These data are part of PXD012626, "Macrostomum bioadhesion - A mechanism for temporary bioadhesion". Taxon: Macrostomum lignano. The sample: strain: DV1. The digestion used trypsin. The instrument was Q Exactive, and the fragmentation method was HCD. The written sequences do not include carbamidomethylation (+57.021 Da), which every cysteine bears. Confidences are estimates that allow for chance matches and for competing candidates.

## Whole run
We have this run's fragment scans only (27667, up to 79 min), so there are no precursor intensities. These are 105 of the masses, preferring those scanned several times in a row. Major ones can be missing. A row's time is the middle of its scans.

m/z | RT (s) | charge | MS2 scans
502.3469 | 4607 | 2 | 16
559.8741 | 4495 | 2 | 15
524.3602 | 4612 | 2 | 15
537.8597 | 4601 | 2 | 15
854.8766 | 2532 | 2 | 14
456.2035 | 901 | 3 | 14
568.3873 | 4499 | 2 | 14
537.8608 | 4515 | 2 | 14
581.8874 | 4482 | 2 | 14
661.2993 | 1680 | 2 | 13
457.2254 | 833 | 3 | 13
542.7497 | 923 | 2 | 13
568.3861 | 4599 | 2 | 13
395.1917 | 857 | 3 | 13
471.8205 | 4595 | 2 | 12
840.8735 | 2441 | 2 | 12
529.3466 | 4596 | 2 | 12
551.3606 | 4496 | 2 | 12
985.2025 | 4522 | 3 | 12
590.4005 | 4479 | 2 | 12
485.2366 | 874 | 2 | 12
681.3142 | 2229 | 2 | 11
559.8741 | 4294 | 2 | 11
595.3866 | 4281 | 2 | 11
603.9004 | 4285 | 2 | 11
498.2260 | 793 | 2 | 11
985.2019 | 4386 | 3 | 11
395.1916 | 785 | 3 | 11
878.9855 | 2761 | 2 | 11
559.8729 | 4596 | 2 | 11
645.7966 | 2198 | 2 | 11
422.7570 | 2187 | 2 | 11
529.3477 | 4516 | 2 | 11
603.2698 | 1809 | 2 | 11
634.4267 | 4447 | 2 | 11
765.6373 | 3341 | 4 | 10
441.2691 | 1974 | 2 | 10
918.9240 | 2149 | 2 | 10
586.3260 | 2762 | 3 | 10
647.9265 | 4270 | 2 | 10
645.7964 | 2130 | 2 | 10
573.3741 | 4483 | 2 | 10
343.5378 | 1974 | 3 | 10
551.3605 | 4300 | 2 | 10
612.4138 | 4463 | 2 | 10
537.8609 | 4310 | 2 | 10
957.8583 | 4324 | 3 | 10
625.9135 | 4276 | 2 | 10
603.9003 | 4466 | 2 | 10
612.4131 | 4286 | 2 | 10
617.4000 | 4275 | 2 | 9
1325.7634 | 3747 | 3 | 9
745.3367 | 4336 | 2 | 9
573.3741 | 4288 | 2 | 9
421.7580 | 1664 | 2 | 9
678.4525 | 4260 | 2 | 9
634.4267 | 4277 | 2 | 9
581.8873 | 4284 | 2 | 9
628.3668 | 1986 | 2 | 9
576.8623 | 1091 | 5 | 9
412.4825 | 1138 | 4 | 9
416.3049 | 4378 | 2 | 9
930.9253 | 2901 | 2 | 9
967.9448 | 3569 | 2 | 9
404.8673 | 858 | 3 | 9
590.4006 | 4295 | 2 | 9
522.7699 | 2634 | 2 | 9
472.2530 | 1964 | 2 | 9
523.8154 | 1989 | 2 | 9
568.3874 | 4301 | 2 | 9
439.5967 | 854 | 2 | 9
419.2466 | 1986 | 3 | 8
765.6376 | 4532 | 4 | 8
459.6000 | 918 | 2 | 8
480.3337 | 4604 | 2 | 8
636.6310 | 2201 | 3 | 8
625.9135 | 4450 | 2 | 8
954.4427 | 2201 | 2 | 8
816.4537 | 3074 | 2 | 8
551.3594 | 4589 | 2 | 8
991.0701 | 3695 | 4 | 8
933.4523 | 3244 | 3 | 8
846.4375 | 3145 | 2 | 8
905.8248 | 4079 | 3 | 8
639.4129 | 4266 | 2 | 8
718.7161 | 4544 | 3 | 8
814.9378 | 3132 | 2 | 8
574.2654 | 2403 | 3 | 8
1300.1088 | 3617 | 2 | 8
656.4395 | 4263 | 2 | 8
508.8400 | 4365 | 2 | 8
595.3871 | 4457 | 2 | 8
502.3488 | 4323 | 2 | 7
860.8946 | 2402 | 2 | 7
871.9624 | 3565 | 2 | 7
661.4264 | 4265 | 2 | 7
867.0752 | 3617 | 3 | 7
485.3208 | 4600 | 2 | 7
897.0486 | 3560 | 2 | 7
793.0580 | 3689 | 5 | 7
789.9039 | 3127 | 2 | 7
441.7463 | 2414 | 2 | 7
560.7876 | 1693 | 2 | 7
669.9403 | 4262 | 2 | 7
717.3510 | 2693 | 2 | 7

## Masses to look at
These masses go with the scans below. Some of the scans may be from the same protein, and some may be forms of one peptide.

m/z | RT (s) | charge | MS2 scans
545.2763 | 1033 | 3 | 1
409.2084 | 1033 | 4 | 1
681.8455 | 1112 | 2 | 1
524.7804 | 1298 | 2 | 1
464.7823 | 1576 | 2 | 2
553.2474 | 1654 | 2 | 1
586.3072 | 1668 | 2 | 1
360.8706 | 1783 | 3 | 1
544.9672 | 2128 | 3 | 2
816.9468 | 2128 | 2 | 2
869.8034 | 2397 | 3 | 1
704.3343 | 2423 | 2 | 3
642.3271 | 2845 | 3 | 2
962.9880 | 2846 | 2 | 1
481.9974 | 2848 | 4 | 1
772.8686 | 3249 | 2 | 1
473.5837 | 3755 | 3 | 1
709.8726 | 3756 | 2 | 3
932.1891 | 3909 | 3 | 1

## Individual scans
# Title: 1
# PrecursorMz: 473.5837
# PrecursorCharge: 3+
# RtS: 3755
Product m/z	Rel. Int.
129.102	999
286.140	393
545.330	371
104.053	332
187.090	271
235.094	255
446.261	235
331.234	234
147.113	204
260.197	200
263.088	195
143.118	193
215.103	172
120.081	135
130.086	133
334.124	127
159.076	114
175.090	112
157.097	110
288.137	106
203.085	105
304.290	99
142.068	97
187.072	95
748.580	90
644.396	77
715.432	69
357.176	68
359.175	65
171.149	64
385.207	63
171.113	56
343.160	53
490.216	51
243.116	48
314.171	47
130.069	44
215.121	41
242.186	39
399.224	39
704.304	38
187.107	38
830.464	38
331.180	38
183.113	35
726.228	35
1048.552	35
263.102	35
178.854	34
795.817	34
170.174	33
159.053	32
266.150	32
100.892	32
Ion assignments:
  129.10 a2
  286.14 int(AVD)
  545.33 y5
  104.05 M immonium
  235.09 int(MM-CO)
  446.26 y4
  331.23 y3
  147.11 y1
  260.20 y2
  263.09 int(MM)
  143.12 int(AV-CO)
  215.10 int(VD)
  130.09 y1-NH3
  334.12 int(MMA)
  159.08 int(DA-CO)
  175.09 int(MA-CO)
  157.10 b2
  288.14 b3
  203.09 int(MA)
  187.07 int(DA)
  644.40 y6
  715.43 y7
  357.18 int(AVDA)
  385.21 int(VDAV)
  171.11 int(AV)
  490.22 b5
  314.17 int(VVD)
  215.12 y4-NH3 2+
  242.19 y2-H2O
  399.22 int(VDAL)
  704.30 b7
  187.11 int(VD-CO)
  830.46 y8
Proposed sequence: GVMMAVDAVVDALK 99%

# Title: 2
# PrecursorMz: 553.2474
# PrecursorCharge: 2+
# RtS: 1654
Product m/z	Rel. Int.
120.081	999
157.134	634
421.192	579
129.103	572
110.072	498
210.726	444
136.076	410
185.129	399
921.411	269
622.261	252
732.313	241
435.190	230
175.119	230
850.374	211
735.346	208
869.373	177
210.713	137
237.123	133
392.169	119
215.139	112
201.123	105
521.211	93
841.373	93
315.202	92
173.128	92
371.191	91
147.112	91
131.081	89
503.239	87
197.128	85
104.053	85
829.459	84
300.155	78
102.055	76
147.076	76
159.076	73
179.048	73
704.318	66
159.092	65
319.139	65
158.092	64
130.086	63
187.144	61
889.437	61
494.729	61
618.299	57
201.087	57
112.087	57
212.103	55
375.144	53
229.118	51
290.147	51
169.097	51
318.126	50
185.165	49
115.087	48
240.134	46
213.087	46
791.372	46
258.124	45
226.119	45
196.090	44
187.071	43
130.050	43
Ion assignments: no ion series assigned
Proposed sequence: none found

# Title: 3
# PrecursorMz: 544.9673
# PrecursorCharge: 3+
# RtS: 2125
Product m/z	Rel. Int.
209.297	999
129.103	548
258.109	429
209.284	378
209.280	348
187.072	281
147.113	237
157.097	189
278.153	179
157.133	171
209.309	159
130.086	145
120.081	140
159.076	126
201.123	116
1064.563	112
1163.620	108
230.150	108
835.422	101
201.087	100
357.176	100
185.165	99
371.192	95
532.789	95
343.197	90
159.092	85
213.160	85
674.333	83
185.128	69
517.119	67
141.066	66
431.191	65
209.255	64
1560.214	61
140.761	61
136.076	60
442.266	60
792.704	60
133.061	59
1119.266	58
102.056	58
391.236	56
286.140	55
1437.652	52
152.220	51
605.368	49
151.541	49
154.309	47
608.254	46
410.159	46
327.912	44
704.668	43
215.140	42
Ion assignments:
  129.10 a2
  258.11 int(GEA)
  147.11 y1
  157.10 b2
  278.15 y2
  130.09 y1-NH3
  1064.56 y9
  835.42 y7
  357.18 b4
  371.19 int(GEAI)
  532.79 y9 2+
  102.06 E immonium
  391.24 y3
  286.14 b3
  605.37 y5
Proposed sequence: VGEAIVTKDDTLLMK 99%

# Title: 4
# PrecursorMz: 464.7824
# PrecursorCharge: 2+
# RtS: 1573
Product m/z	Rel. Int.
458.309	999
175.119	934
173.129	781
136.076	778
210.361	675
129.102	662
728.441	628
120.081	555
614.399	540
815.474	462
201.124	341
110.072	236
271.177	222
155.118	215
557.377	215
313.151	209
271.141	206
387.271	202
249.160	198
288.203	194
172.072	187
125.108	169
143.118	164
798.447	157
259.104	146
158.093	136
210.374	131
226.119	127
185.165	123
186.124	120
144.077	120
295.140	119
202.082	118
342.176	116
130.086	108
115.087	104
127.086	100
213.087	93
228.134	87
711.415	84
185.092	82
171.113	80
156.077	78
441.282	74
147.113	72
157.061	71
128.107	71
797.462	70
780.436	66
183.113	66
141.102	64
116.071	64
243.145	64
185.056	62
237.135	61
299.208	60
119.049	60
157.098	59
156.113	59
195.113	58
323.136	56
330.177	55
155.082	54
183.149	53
Ion assignments:
  458.31 y4
  175.12 y1
  173.13 a2
  129.10 int(GV-CO)
  728.44 y7
  614.40 y6
  815.47 y8
  201.12 b2
  271.18 y2-NH3
  557.38 y5
  271.14 int(NGV)
  387.27 y3
  288.20 y2
  172.07 int(NG)
  143.12 int(VA-CO)
  798.45 y8-NH3
  259.10 int(SNG)
  158.09 y1-NH3
  144.08 int(NG-CO)
  202.08 int(SN)
  342.18 int(NGVA)
  228.13 int(GVA)
  711.42 y7-NH3
  171.11 int(VA)
  441.28 y4-NH3
  797.46 y8-H2O
  183.11 b2-H2O
  157.10 int(GV)
Proposed sequence: LSNGVAVIR 99%

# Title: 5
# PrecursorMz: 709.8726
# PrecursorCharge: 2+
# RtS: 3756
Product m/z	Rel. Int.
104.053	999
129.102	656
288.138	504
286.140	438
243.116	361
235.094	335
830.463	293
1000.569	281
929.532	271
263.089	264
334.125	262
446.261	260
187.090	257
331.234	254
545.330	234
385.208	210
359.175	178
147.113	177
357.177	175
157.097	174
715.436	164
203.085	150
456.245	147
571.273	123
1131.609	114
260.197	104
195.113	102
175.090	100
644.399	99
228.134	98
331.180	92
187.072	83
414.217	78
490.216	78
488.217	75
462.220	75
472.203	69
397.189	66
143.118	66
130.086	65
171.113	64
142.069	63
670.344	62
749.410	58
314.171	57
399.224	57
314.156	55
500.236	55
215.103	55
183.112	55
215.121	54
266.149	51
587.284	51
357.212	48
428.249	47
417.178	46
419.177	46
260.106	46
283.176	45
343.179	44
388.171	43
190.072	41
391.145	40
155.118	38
Same neutral mass as scan 1, at another charge and at about the same time. Shared peaks include that scan's y1, y2, y3, y4, y5, y6, y7 and y8.
Ion assignments:
  104.05 M immonium
  129.10 a2
  288.14 b3
  286.14 int(AVD)
  235.09 int(MM-CO)
  830.46 y8
  1000.57 y10
  929.53 y9
  263.09 int(MM)
  334.13 int(MMA)
  446.26 y4
  331.23 y3
  545.33 y5
  385.21 int(VDAV)
  147.11 y1
  357.18 int(AVDA)
  157.10 b2
  715.44 y7
  203.09 int(MA)
  571.27 b6-H2O
  1131.61 y11
  260.20 y2
  175.09 int(MA-CO)
  644.40 y6
  187.07 int(DA)
  490.22 b5
  462.22 a5
  472.20 b5-H2O
  143.12 int(AV-CO)
  130.09 y1-NH3
  171.11 int(AV)
  314.17 int(VVD)
  399.22 int(VDAL)
  215.10 int(VD)
  428.25 y4-H2O
  417.18 int(MAVD)
  419.18 b4
Proposed sequence: GVMMAVDAVVDALK 99%

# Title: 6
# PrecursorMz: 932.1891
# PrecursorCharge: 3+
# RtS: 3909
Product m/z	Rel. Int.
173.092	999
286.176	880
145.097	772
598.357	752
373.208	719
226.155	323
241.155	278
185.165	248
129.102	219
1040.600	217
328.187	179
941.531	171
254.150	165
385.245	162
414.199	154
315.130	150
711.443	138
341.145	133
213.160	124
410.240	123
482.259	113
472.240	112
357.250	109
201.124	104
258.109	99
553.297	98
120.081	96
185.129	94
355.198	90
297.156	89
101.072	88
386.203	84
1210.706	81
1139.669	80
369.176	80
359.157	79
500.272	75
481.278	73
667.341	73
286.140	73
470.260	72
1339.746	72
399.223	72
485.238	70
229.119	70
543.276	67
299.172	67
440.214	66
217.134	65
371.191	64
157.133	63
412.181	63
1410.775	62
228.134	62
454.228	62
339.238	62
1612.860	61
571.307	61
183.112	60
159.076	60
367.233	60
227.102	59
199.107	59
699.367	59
Ion assignments:
  173.09 b2
  286.18 b3
  145.10 a2
  598.36 y5
  373.21 y3
  226.16 int(PK)
  185.17 int(LV-CO)
  129.10 y1-H2O
  1040.60 y9
  328.19 int(LVD)
  941.53 y8
  385.25 b4
  315.13 int(DAAG)
  711.44 y6
  213.16 int(LV)
  482.26 b5-H2O
  357.25 a4
  201.12 int(SL)
  258.11 int(DAA)
  553.30 b6-H2O
  185.13 int(AL)
  355.20 y3-H2O
  1210.71 y11
  1139.67 y10
  500.27 b5
  286.14 int(VDA)
  1339.75 y12
  399.22 int(ALVD)
  299.17 int(AAGV)
  371.19 int(AEAV)
  157.13 int(AL-CO)
  1410.78 y13
  228.13 int(AGV)
  339.24 int(IPK)
  571.31 b6
  183.11 int(SL-H2O)
  159.08 int(AS)
  367.23 b4-H2O
  227.10 int(PE)
  199.11 int(PE-CO)
  699.37 b8
Proposed sequence: TALVDAAGVASLLTTAEAVVTEIPKPEK 99%

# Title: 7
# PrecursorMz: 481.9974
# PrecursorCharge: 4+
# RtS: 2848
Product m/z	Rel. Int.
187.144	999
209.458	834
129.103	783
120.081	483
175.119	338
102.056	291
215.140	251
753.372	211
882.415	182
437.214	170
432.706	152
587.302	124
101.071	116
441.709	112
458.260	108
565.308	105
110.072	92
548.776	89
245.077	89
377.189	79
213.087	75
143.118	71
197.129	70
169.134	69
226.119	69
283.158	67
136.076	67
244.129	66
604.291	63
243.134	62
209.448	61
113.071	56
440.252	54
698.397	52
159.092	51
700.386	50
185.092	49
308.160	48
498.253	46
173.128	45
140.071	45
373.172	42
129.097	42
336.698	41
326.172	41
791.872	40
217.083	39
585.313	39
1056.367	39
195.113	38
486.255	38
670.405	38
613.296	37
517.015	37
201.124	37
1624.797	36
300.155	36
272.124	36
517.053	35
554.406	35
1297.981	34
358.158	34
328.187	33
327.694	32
Ion assignments:
  187.14 a2
  120.08 F immonium
  175.12 y1
  102.06 E immonium
  215.14 b2
  753.37 y6
  882.42 y7
  437.21 y3
  432.71 y7-H2O 2+
  587.30 b5
  441.71 y7 2+
  458.26 b4
  565.31 y4
  548.78 y9 2+
  245.08 int(DE)
  377.19 y6 2+
  197.13 b2-H2O
  283.16 y4 2+
  244.13 int(KD)
  604.29 y10-H2O 2+
  243.13 int(EL)
  440.25 b4-H2O
  700.39 b6
  498.25 y8 2+
  373.17 int(KDE)
  791.87 y13 2+
  217.08 int(DE-CO)
  486.26 int(LKDE)
  613.30 y10 2+
  300.16 int(IEG)
  358.16 int(DEL)
Proposed sequence: TLKDELETIEGMKFDR 99%

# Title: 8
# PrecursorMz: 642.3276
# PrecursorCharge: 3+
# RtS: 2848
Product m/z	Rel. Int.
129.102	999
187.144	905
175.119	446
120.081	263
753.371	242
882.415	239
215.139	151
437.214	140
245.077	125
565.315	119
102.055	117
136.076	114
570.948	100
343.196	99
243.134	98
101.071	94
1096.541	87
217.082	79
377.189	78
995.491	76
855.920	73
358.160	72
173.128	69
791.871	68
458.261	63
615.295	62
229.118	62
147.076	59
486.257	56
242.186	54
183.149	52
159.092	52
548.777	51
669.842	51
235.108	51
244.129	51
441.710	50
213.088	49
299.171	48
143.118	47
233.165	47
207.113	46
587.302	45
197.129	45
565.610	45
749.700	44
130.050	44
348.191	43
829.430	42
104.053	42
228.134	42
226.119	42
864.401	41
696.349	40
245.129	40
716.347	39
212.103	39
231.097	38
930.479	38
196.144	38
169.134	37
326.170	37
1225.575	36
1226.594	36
Same neutral mass as scan 7, in a different charge state and at about the same time. The peaks in common include that scan's y3, y4, y6, y6 2+, y7, y7 2+, y9 2+ and y13 2+.
Ion assignments:
  187.14 a2
  175.12 y1
  120.08 F immonium
  753.37 y6
  882.42 y7
  215.14 b2
  437.21 y3
  245.08 int(DE)
  565.32 y4
  102.06 E immonium
  570.95 y14 3+
  243.13 int(EL)
  1096.54 y9
  217.08 int(DE-CO)
  377.19 y6 2+
  995.49 y8
  855.92 y14 2+
  358.16 int(DEL)
  791.87 y13 2+
  458.26 b4
  486.26 int(LKDE)
  242.19 int(LK)
  548.78 y9 2+
  669.84 y11 2+
  244.13 int(KD)
  441.71 y7 2+
  213.09 int(ET-H2O)
  587.30 b5
  197.13 b2-H2O
  829.43 b7
  104.05 M immonium
  864.40 y7-H2O
  696.35 y5
  231.10 int(ET)
  930.48 b8
  1225.58 y10
Proposed sequence: TLKDELETIEGMKFDR 99%

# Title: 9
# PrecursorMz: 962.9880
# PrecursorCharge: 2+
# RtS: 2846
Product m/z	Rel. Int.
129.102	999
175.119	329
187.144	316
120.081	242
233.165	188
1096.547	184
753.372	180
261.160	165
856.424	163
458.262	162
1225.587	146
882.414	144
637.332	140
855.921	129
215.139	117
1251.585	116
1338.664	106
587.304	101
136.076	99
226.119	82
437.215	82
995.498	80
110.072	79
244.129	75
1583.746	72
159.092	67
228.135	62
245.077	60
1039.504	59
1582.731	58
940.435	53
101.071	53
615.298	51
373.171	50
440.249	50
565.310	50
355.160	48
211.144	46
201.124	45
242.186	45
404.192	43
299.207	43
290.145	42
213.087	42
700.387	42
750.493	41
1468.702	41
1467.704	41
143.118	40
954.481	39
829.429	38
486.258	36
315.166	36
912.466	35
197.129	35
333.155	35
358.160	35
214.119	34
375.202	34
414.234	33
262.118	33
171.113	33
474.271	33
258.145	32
Same neutral mass as scan 8, at another charge and at about the same time. Shared peaks include that scan's y3, y4, y6, y7, y8, y9, y10 and y14 2+.
Ion assignments:
  175.12 y1
  187.14 a2
  120.08 F immonium
  1096.55 y9
  753.37 y6
  856.42 y14 2+ iso1
  458.26 b4
  1225.59 y10
  882.41 y7
  855.92 y14 2+
  215.14 b2
  1338.66 y11
  587.30 b5
  437.22 y3
  995.50 y8
  244.13 int(KD)
  1583.75 y13 iso1
  245.08 int(DE)
  1582.73 y13
  373.17 int(KDE)
  440.25 b4-H2O
  565.31 y4
  355.16 int(KDE-H2O)
  242.19 int(LK)
  290.15 y2
  700.39 b6
  1468.70 y12 iso1
  1467.70 y12
  954.48 prec-NH3 2+
  829.43 b7
  486.26 int(LKDE)
  912.47 y15 2+
  197.13 b2-H2O
  358.16 int(DEL)
Proposed sequence: TLKDELETIEGMKFDR 99%

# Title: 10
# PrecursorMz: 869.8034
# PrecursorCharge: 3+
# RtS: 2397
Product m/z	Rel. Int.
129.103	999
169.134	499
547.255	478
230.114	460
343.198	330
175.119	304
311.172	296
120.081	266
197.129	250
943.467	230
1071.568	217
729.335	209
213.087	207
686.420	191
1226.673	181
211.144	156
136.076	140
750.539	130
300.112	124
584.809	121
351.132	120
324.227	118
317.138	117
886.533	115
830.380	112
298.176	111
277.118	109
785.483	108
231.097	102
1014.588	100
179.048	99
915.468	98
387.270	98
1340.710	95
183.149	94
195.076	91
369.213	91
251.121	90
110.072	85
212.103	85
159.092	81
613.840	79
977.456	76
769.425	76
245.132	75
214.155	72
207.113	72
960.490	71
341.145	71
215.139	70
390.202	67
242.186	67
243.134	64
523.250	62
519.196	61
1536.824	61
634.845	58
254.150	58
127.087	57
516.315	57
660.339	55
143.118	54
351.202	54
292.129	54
Ion assignments:
  175.12 y1
  311.17 int(PVN)
  943.47 b8
  1071.57 b9
  729.34 b6
  686.42 y6
  1226.67 y11
  300.11 b2-NH3
  584.81 b10 2+
  317.14 b2
  886.53 y8
  830.38 b7
  298.18 int(PSL)
  785.48 y7
  1014.59 y9
  915.47 a8
  387.27 y3
  1340.71 y12
  613.84 y11 2+
  341.15 int(PDQ)
  523.25 int(PVNPD)
  1536.82 y14
  516.32 y4
Proposed sequence: CRPSLDTLKPVNPDQTVGIEIVR 99%

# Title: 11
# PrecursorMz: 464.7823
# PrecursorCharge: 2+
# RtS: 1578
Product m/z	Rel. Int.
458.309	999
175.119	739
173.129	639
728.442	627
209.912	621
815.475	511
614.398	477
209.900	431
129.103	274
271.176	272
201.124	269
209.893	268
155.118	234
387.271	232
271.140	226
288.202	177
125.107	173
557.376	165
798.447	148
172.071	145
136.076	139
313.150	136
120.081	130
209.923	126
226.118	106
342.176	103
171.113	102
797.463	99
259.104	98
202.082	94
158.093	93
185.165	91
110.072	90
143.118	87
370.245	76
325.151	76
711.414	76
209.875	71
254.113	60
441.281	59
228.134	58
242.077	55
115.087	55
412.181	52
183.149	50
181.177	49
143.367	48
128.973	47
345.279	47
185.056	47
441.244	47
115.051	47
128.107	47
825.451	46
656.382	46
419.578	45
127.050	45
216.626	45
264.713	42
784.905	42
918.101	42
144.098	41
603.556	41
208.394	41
Same precursor as scan 4 and at about the same time. Shared peaks include that scan's y1, y2, y3, y4, y5, y6, y7 and y8.
Ion assignments:
  458.31 y4
  175.12 y1
  173.13 a2
  728.44 y7
  815.48 y8
  614.40 y6
  271.18 y2-NH3
  201.12 b2
  387.27 y3
  271.14 int(NGV)
  288.20 y2
  557.38 y5
  798.45 y8-NH3
  172.07 int(NG)
  342.18 int(NGVA)
  171.11 int(VA)
  797.46 y8-H2O
  259.10 int(SNG)
  202.08 int(SN)
  158.09 y1-NH3
  143.12 int(VA-CO)
  370.25 y3-NH3
  711.41 y7-NH3
  441.28 y4-NH3
  228.13 int(GVA)
Proposed sequence: LSNGVAVIR 99%

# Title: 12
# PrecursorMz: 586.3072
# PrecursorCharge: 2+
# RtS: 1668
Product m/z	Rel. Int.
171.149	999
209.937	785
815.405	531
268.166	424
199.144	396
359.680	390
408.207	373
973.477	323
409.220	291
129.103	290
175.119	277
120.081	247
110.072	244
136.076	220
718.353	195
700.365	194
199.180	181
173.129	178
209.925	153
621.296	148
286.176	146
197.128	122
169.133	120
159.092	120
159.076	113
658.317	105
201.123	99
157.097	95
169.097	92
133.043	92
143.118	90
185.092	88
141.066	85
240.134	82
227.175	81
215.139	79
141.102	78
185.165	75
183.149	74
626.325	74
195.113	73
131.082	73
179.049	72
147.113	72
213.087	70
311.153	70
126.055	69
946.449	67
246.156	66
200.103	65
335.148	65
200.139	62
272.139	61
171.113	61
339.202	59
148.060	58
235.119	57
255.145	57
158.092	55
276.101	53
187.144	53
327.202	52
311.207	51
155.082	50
Ion assignments:
  171.15 a2
  815.41 y7
  268.17 b3-H2O
  199.14 b2
  359.68 y6 2+
  408.21 y7 2+
  973.48 y9
  409.22 y3
  175.12 y1
  120.08 F immonium
  718.35 y6
  621.30 y5
  286.18 b3
  159.08 int(SA)
  169.10 int(AP)
  185.09 int(PD-CO)
  141.07 int(SA-H2O)
  141.10 int(AP-CO)
  195.11 int(PP)
  131.08 int(SA-CO)
  213.09 int(PD)
  311.15 y5 2+
  339.20 b4-H2O
  158.09 y1-NH3
Proposed sequence: VVSAPPPDSFR 90%

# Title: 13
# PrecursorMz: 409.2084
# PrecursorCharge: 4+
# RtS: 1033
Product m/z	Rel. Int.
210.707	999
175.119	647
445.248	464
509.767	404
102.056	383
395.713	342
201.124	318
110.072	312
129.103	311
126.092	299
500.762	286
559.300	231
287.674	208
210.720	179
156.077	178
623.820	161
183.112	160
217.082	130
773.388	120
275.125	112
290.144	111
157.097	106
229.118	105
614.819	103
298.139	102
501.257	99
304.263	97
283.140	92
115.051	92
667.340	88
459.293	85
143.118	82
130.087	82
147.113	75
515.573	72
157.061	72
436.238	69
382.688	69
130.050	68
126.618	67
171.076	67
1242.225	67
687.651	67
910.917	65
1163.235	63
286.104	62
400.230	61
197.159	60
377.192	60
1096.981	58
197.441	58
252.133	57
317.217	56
Ion assignments:
  175.12 y1
  445.25 y7 2+
  509.77 y8 2+
  102.06 E immonium
  395.71 y6 2+
  201.12 int(EV-CO)
  129.10 a2
  500.76 y8-H2O 2+
  559.30 y9 2+
  287.67 y4 2+
  623.82 y10 2+
  217.08 int(SE)
  773.39 y6-NH3
  290.14 y2
  157.10 b2
  229.12 int(EV)
  614.82 y10-H2O 2+
  501.26 y8-NH3 2+
  283.14 b4-H2O
  115.05 int(GG)
  667.34 y11 2+
  436.24 y7-H2O 2+
  400.23 int(KRD)
Proposed sequence: VGGSSEVEVSEKRDR 99%

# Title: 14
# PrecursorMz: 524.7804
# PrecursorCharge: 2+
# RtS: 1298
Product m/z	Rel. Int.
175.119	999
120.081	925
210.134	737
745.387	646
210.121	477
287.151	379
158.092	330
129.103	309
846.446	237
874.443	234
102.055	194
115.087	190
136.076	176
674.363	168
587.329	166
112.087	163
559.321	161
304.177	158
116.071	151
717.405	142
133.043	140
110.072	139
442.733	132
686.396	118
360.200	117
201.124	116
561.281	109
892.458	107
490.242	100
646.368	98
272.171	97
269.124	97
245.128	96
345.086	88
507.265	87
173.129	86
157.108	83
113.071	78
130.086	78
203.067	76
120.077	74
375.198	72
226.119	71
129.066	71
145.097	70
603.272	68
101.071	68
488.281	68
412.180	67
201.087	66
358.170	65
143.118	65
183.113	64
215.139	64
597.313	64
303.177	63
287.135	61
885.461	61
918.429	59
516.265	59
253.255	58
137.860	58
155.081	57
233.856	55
Ion assignments:
  175.12 y1
  120.08 F immonium
  287.15 b2-NH3
  158.09 y1-NH3
  846.45 a8
  874.44 b8
  102.06 E immonium
  674.36 b6
  112.09 R-NH3 immonium
  559.32 y5
  304.18 b2
  442.73 y8-NH3 2+
  561.28 b5
  490.24 b4
  646.37 a6
  157.11 y1-H2O
  375.20 y3
  488.28 y4
  201.09 int(EA)
  358.17 y3-NH3
  287.14 y2-NH3
  516.27 prec-NH3 2+
Proposed sequence: FRGEALAER 99%

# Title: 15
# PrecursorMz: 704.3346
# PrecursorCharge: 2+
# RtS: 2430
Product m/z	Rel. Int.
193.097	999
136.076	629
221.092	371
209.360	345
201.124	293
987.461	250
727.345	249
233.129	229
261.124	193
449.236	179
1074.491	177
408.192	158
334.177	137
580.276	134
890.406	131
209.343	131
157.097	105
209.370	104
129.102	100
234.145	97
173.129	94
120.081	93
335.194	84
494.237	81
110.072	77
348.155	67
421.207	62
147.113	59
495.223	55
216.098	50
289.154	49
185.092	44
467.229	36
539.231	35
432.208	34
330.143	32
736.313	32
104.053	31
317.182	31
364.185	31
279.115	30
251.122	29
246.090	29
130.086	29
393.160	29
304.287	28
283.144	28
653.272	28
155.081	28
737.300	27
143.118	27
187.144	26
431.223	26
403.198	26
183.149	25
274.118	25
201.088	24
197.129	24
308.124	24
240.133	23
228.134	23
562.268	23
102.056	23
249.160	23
Ion assignments:
  193.10 a2
  136.08 Y immonium
  221.09 b2
  201.12 int(IS)
  987.46 y8
  727.35 y6
  233.13 int(PY-CO)
  261.12 int(PY)
  449.24 y4
  1074.49 y9
  408.19 int(PYF)
  334.18 b3
  580.28 y5
  890.41 y7
  157.10 int(SP-CO)
  129.10 y1-H2O
  234.15 y2
  173.13 int(IS-CO)
  120.08 F immonium
  335.19 y3
  494.24 y8 2+
  348.16 int(SPY)
  421.21 b4
  147.11 y1
  495.22 int(SPYF)
  216.10 int(NT)
  185.09 int(SP)
  539.23 int(PYFM)
  432.21 y4-NH3
  330.14 int(SPY-H2O)
  104.05 M immonium
  317.18 y3-H2O
  364.19 int(YIS)
  279.12 int(FM)
  251.12 int(FM-CO)
  246.09 int(MN)
  130.09 y1-NH3
  393.16 int(FMN)
  653.27 int(PYFMN)
  431.22 y4-H2O
  403.20 b4-H2O
  562.27 y5-H2O
Proposed sequence: GYISPYFMNTSK 99%

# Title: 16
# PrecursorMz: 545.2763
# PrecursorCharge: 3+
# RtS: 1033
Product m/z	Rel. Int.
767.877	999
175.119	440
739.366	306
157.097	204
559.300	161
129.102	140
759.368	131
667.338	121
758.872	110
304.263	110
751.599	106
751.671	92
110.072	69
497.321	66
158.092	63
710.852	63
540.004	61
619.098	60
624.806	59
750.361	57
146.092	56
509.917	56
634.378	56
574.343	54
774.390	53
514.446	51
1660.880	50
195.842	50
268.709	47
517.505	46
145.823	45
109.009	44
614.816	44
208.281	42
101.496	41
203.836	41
Same neutral mass as scan 13, in a different charge state and at about the same time. The peaks in common include that scan's b2, y1, y9 2+ and y11 2+.
Ion assignments:
  767.88 y14 2+
  175.12 y1
  739.37 y13 2+
  157.10 b2
  559.30 y9 2+
  129.10 a2
  759.37 y14-NH3 2+
  667.34 y11 2+
  758.87 y14-H2O 2+
  158.09 y1-NH3
  710.85 y12 2+
  574.34 y4
  614.82 y10-H2O 2+
Proposed sequence: VGGSSEVEVSEKRDR 99%

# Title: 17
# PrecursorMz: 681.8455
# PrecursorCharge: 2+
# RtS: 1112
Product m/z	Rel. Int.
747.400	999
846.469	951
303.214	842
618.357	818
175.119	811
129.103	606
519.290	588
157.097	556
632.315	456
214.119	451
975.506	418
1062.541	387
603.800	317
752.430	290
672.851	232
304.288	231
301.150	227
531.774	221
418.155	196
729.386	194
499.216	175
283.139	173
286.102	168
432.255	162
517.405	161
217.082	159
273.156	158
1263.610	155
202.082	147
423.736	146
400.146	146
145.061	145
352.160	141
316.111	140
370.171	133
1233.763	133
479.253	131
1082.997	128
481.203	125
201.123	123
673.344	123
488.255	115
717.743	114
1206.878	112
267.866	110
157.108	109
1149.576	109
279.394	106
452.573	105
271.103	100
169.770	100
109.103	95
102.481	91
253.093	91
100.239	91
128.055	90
Compared with scan 13, the neutral mass is about 271.13 Da lighter. Recurring here: that scan's b2 and y1. Moved by the same mass, divided by the ion's charge: scan 13's y9 2+ to 423.74 (y7 2+ here), y10 2+ to 488.26 (y8 2+ here), y11 2+ to 531.77 (y9 2+ here).
Ion assignments:
  747.40 y6
  846.47 y7
  303.21 y2
  618.36 y5
  175.12 y1
  129.10 a2
  519.29 y4
  157.10 b2
  632.32 y12 2+
  214.12 b3
  975.51 y8
  1062.54 y9
  603.80 y11 2+
  301.15 b4
  531.77 y9 2+
  729.39 y6-H2O
  499.22 b6-H2O
  283.14 b4-H2O
  432.26 y3
  217.08 int(SE)
  273.16 a4
  1263.61 y12
  202.08 int(GGS)
  423.74 y7 2+
  145.06 int(GS)
  370.17 b5-H2O
  479.25 y8-H2O 2+
  488.26 y8 2+
  157.11 y1-H2O
  1149.58 y10
Proposed sequence: VGGSSEVEVSEKR 99%

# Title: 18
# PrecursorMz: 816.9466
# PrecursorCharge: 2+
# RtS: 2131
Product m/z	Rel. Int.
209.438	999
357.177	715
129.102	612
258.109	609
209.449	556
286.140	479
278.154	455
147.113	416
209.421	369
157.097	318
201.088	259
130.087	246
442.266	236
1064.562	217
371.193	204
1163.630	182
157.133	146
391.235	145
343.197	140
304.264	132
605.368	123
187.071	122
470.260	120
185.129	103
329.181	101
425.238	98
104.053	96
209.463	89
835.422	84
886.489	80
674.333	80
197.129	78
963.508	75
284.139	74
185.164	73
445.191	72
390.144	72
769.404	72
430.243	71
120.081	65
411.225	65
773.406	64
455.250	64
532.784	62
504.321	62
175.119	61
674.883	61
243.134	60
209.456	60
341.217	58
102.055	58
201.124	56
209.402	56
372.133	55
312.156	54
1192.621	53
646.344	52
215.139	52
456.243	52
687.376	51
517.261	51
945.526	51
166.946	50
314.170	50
Same neutral mass as scan 3, at another charge and at about the same time. Shared peaks include scan 3's b4, y1, y2, y3, y5, y7, y9 and y9 2+.
Ion assignments:
  357.18 b4
  129.10 a2
  258.11 int(GEA)
  286.14 b3
  278.15 y2
  147.11 y1
  157.10 b2
  201.09 int(EA)
  130.09 y1-NH3
  442.27 a5
  1064.56 y9
  371.19 int(GEAI)
  1163.63 y10
  157.13 int(AI-CO)
  391.24 y3
  605.37 y5
  187.07 int(GE)
  470.26 b5
  185.13 int(AI)
  329.18 a4
  104.05 M immonium
  835.42 y7
  197.13 int(TL-H2O)
  963.51 y8
  445.19 int(DDTL)
  532.78 y9 2+
  504.32 y4
  102.06 E immonium
  201.12 int(VT)
  215.14 int(TL)
  314.17 int(EAI)
Proposed sequence: VGEAIVTKDDTLLMK 99%

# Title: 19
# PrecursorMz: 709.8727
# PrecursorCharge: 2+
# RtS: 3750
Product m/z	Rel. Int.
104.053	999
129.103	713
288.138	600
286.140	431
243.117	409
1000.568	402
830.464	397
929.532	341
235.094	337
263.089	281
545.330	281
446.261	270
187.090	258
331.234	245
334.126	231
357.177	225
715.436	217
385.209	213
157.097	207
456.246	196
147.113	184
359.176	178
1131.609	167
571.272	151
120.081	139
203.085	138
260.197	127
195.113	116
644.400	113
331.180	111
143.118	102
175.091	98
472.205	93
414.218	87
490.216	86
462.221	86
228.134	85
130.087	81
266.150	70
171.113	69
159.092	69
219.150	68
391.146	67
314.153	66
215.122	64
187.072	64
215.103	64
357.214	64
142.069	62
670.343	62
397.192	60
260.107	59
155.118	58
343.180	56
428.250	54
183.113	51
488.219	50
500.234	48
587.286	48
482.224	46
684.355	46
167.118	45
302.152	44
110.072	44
Same precursor as scan 5 and at about the same time. The peaks in common include scan 5's y4, y5, y6, y7, y8, y9, y10 and y11.
Ion assignments:
  104.05 M immonium
  129.10 a2
  288.14 b3
  286.14 int(AVD)
  1000.57 y10
  830.46 y8
  929.53 y9
  235.09 int(MM-CO)
  263.09 int(MM)
  545.33 y5
  446.26 y4
  331.23 y3
  334.13 int(MMA)
  357.18 int(AVDA)
  715.44 y7
  385.21 int(VDAV)
  157.10 b2
  147.11 y1
  1131.61 y11
  571.27 b6-H2O
  203.09 int(MA)
  260.20 y2
  644.40 y6
  143.12 int(AV-CO)
  175.09 int(MA-CO)
  472.21 b5-H2O
  490.22 b5
  462.22 a5
  130.09 y1-NH3
  171.11 int(AV)
  187.07 int(DA)
  215.10 int(VD)
  428.25 y4-H2O
  302.15 int(MAV)
Proposed sequence: GVMMAVDAVVDALK 99%

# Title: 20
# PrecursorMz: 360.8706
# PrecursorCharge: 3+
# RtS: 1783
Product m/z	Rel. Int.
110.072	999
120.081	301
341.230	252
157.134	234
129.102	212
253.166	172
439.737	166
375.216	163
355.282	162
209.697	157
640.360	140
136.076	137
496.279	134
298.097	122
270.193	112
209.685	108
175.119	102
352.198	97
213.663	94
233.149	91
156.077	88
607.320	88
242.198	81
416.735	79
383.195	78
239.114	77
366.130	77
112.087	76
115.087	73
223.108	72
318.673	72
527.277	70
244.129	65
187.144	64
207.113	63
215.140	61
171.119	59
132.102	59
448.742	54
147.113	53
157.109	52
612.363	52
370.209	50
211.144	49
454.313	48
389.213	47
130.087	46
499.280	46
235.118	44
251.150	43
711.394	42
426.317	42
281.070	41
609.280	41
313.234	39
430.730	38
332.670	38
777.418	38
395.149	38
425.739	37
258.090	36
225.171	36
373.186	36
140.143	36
Ion assignments:
  110.07 H immonium
  341.23 b3
  157.13 a2
  439.74 y7-H2O 2+
  496.28 y8-H2O 2+
  352.20 y3-H2O
  233.15 y2
  112.09 R-NH3 immonium
  527.28 int(RIPC)
  215.14 y2-H2O
  171.12 b3 2+
  132.10 y1
  448.74 y7 2+
  370.21 y3
  454.31 b4
  711.39 b6
  426.32 a4
  609.28 y5-H2O
  313.23 a3
  395.15 int(PCH)
Proposed sequence: ALRIPCHTI 99%

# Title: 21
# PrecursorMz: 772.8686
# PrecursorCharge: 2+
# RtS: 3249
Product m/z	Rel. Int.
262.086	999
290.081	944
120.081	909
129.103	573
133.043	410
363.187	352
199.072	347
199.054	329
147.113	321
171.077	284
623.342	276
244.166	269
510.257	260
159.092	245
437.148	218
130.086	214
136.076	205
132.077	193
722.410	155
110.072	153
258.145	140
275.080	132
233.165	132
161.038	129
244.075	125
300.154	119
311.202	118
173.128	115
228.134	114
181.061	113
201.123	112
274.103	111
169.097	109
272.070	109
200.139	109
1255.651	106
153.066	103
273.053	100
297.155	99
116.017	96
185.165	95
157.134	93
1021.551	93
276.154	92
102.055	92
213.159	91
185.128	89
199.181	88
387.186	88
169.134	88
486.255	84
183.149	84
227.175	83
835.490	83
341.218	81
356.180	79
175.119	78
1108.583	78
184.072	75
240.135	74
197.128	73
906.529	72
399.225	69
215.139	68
Ion assignments:
  262.09 a2
  290.08 b2
  120.08 F immonium
  129.10 y1-H2O
  133.04 a1
  363.19 y3
  147.11 y1
  623.34 y5
  510.26 y4
  437.15 b3
  130.09 y1-NH3
  722.41 y6
  258.15 y2-H2O
  300.15 int(DAL)
  274.10 int(SDA)
  272.07 b2-H2O
  1255.65 y11
  185.17 int(LV-CO)
  157.13 int(AL-CO)
  1021.55 y9
  276.15 y2
  102.06 E immonium
  213.16 int(LV)
  185.13 int(AL)
  387.19 int(SDAL)
  835.49 y7
  1108.58 y10
  906.53 y8
  399.23 int(DALV)
Proposed sequence: CEFSDALVLFSEK 99%

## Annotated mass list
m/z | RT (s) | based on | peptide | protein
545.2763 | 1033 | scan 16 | VGGSSEVEVSEKRDR | Heat shock protein 60 (A0A1I8JF38)
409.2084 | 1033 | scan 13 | VGGSSEVEVSEKRDR | Heat shock protein 60 (A0A1I8JF38)
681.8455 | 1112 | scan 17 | VGGSSEVEVSEKR | Heat shock protein 60 (A0A1I8JF38)
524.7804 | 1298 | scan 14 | FRGEALAER | HTH La-type RNA-binding domain-containing protein (A0A267F6X7)
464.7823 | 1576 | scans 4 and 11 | LSNGVAVIR | Heat shock protein 60 (A0A1I8JF38)
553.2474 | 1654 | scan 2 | unknown | -
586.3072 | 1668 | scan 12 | VVSAPPPDSFR | HTH La-type RNA-binding domain-containing protein (A0A267F6X7)
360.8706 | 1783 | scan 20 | ALRIPCHTI | Heat shock protein 60 (A0A1I8JF38)
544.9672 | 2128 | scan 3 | VGEAIVTKDDTLLMK | Heat shock protein 60 (A0A1I8JF38)
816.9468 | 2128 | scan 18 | VGEAIVTKDDTLLMK | Heat shock protein 60 (A0A1I8JF38)
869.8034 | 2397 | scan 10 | CRPSLDTLKPVNPDQTVGIEIVR | Heat shock protein 60 (A0A1I8JF38)
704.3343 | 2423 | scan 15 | GYISPYFMNTSK | Heat shock protein 60 (A0A1I8JF38)
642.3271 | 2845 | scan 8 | TLKDELETIEGMKFDR | Heat shock protein 60 (A0A1I8JF38)
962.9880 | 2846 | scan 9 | TLKDELETIEGMKFDR | Heat shock protein 60 (A0A1I8JF38)
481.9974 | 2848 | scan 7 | TLKDELETIEGMKFDR | Heat shock protein 60 (A0A1I8JF38)
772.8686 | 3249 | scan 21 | CEFSDALVLFSEK | Heat shock protein 60 (A0A1I8JF38)
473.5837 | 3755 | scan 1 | GVMMAVDAVVDALK | Heat shock protein 60 (A0A1I8JF38)
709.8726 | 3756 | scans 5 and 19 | GVMMAVDAVVDALK | Heat shock protein 60 (A0A1I8JF38)
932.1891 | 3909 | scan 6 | TALVDAAGVASLLTTAEAVVTEIPKPEK | Heat shock protein 60 (A0A1I8JF38)

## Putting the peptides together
- Scans 1, 3, 4, 5, 6, 7, 8, 9, 10, 11, 13, 15, 16, 17, 18, 19, 20 and 21: 11 peptides of Heat shock protein 60 (A0A1I8JF38). These scans cover residues 146-159, 209-236, 240-252, 348-362, 400-423, 450-472, 474-482 and 530-557 of its 584 residues.
- Scans 12 and 14: 2 peptides of HTH La-type RNA-binding domain-containing protein (BOX15_Mlig008702g1, A0A267F6X7). These scans cover residues 94-104 and 182-190 of its 395 residues.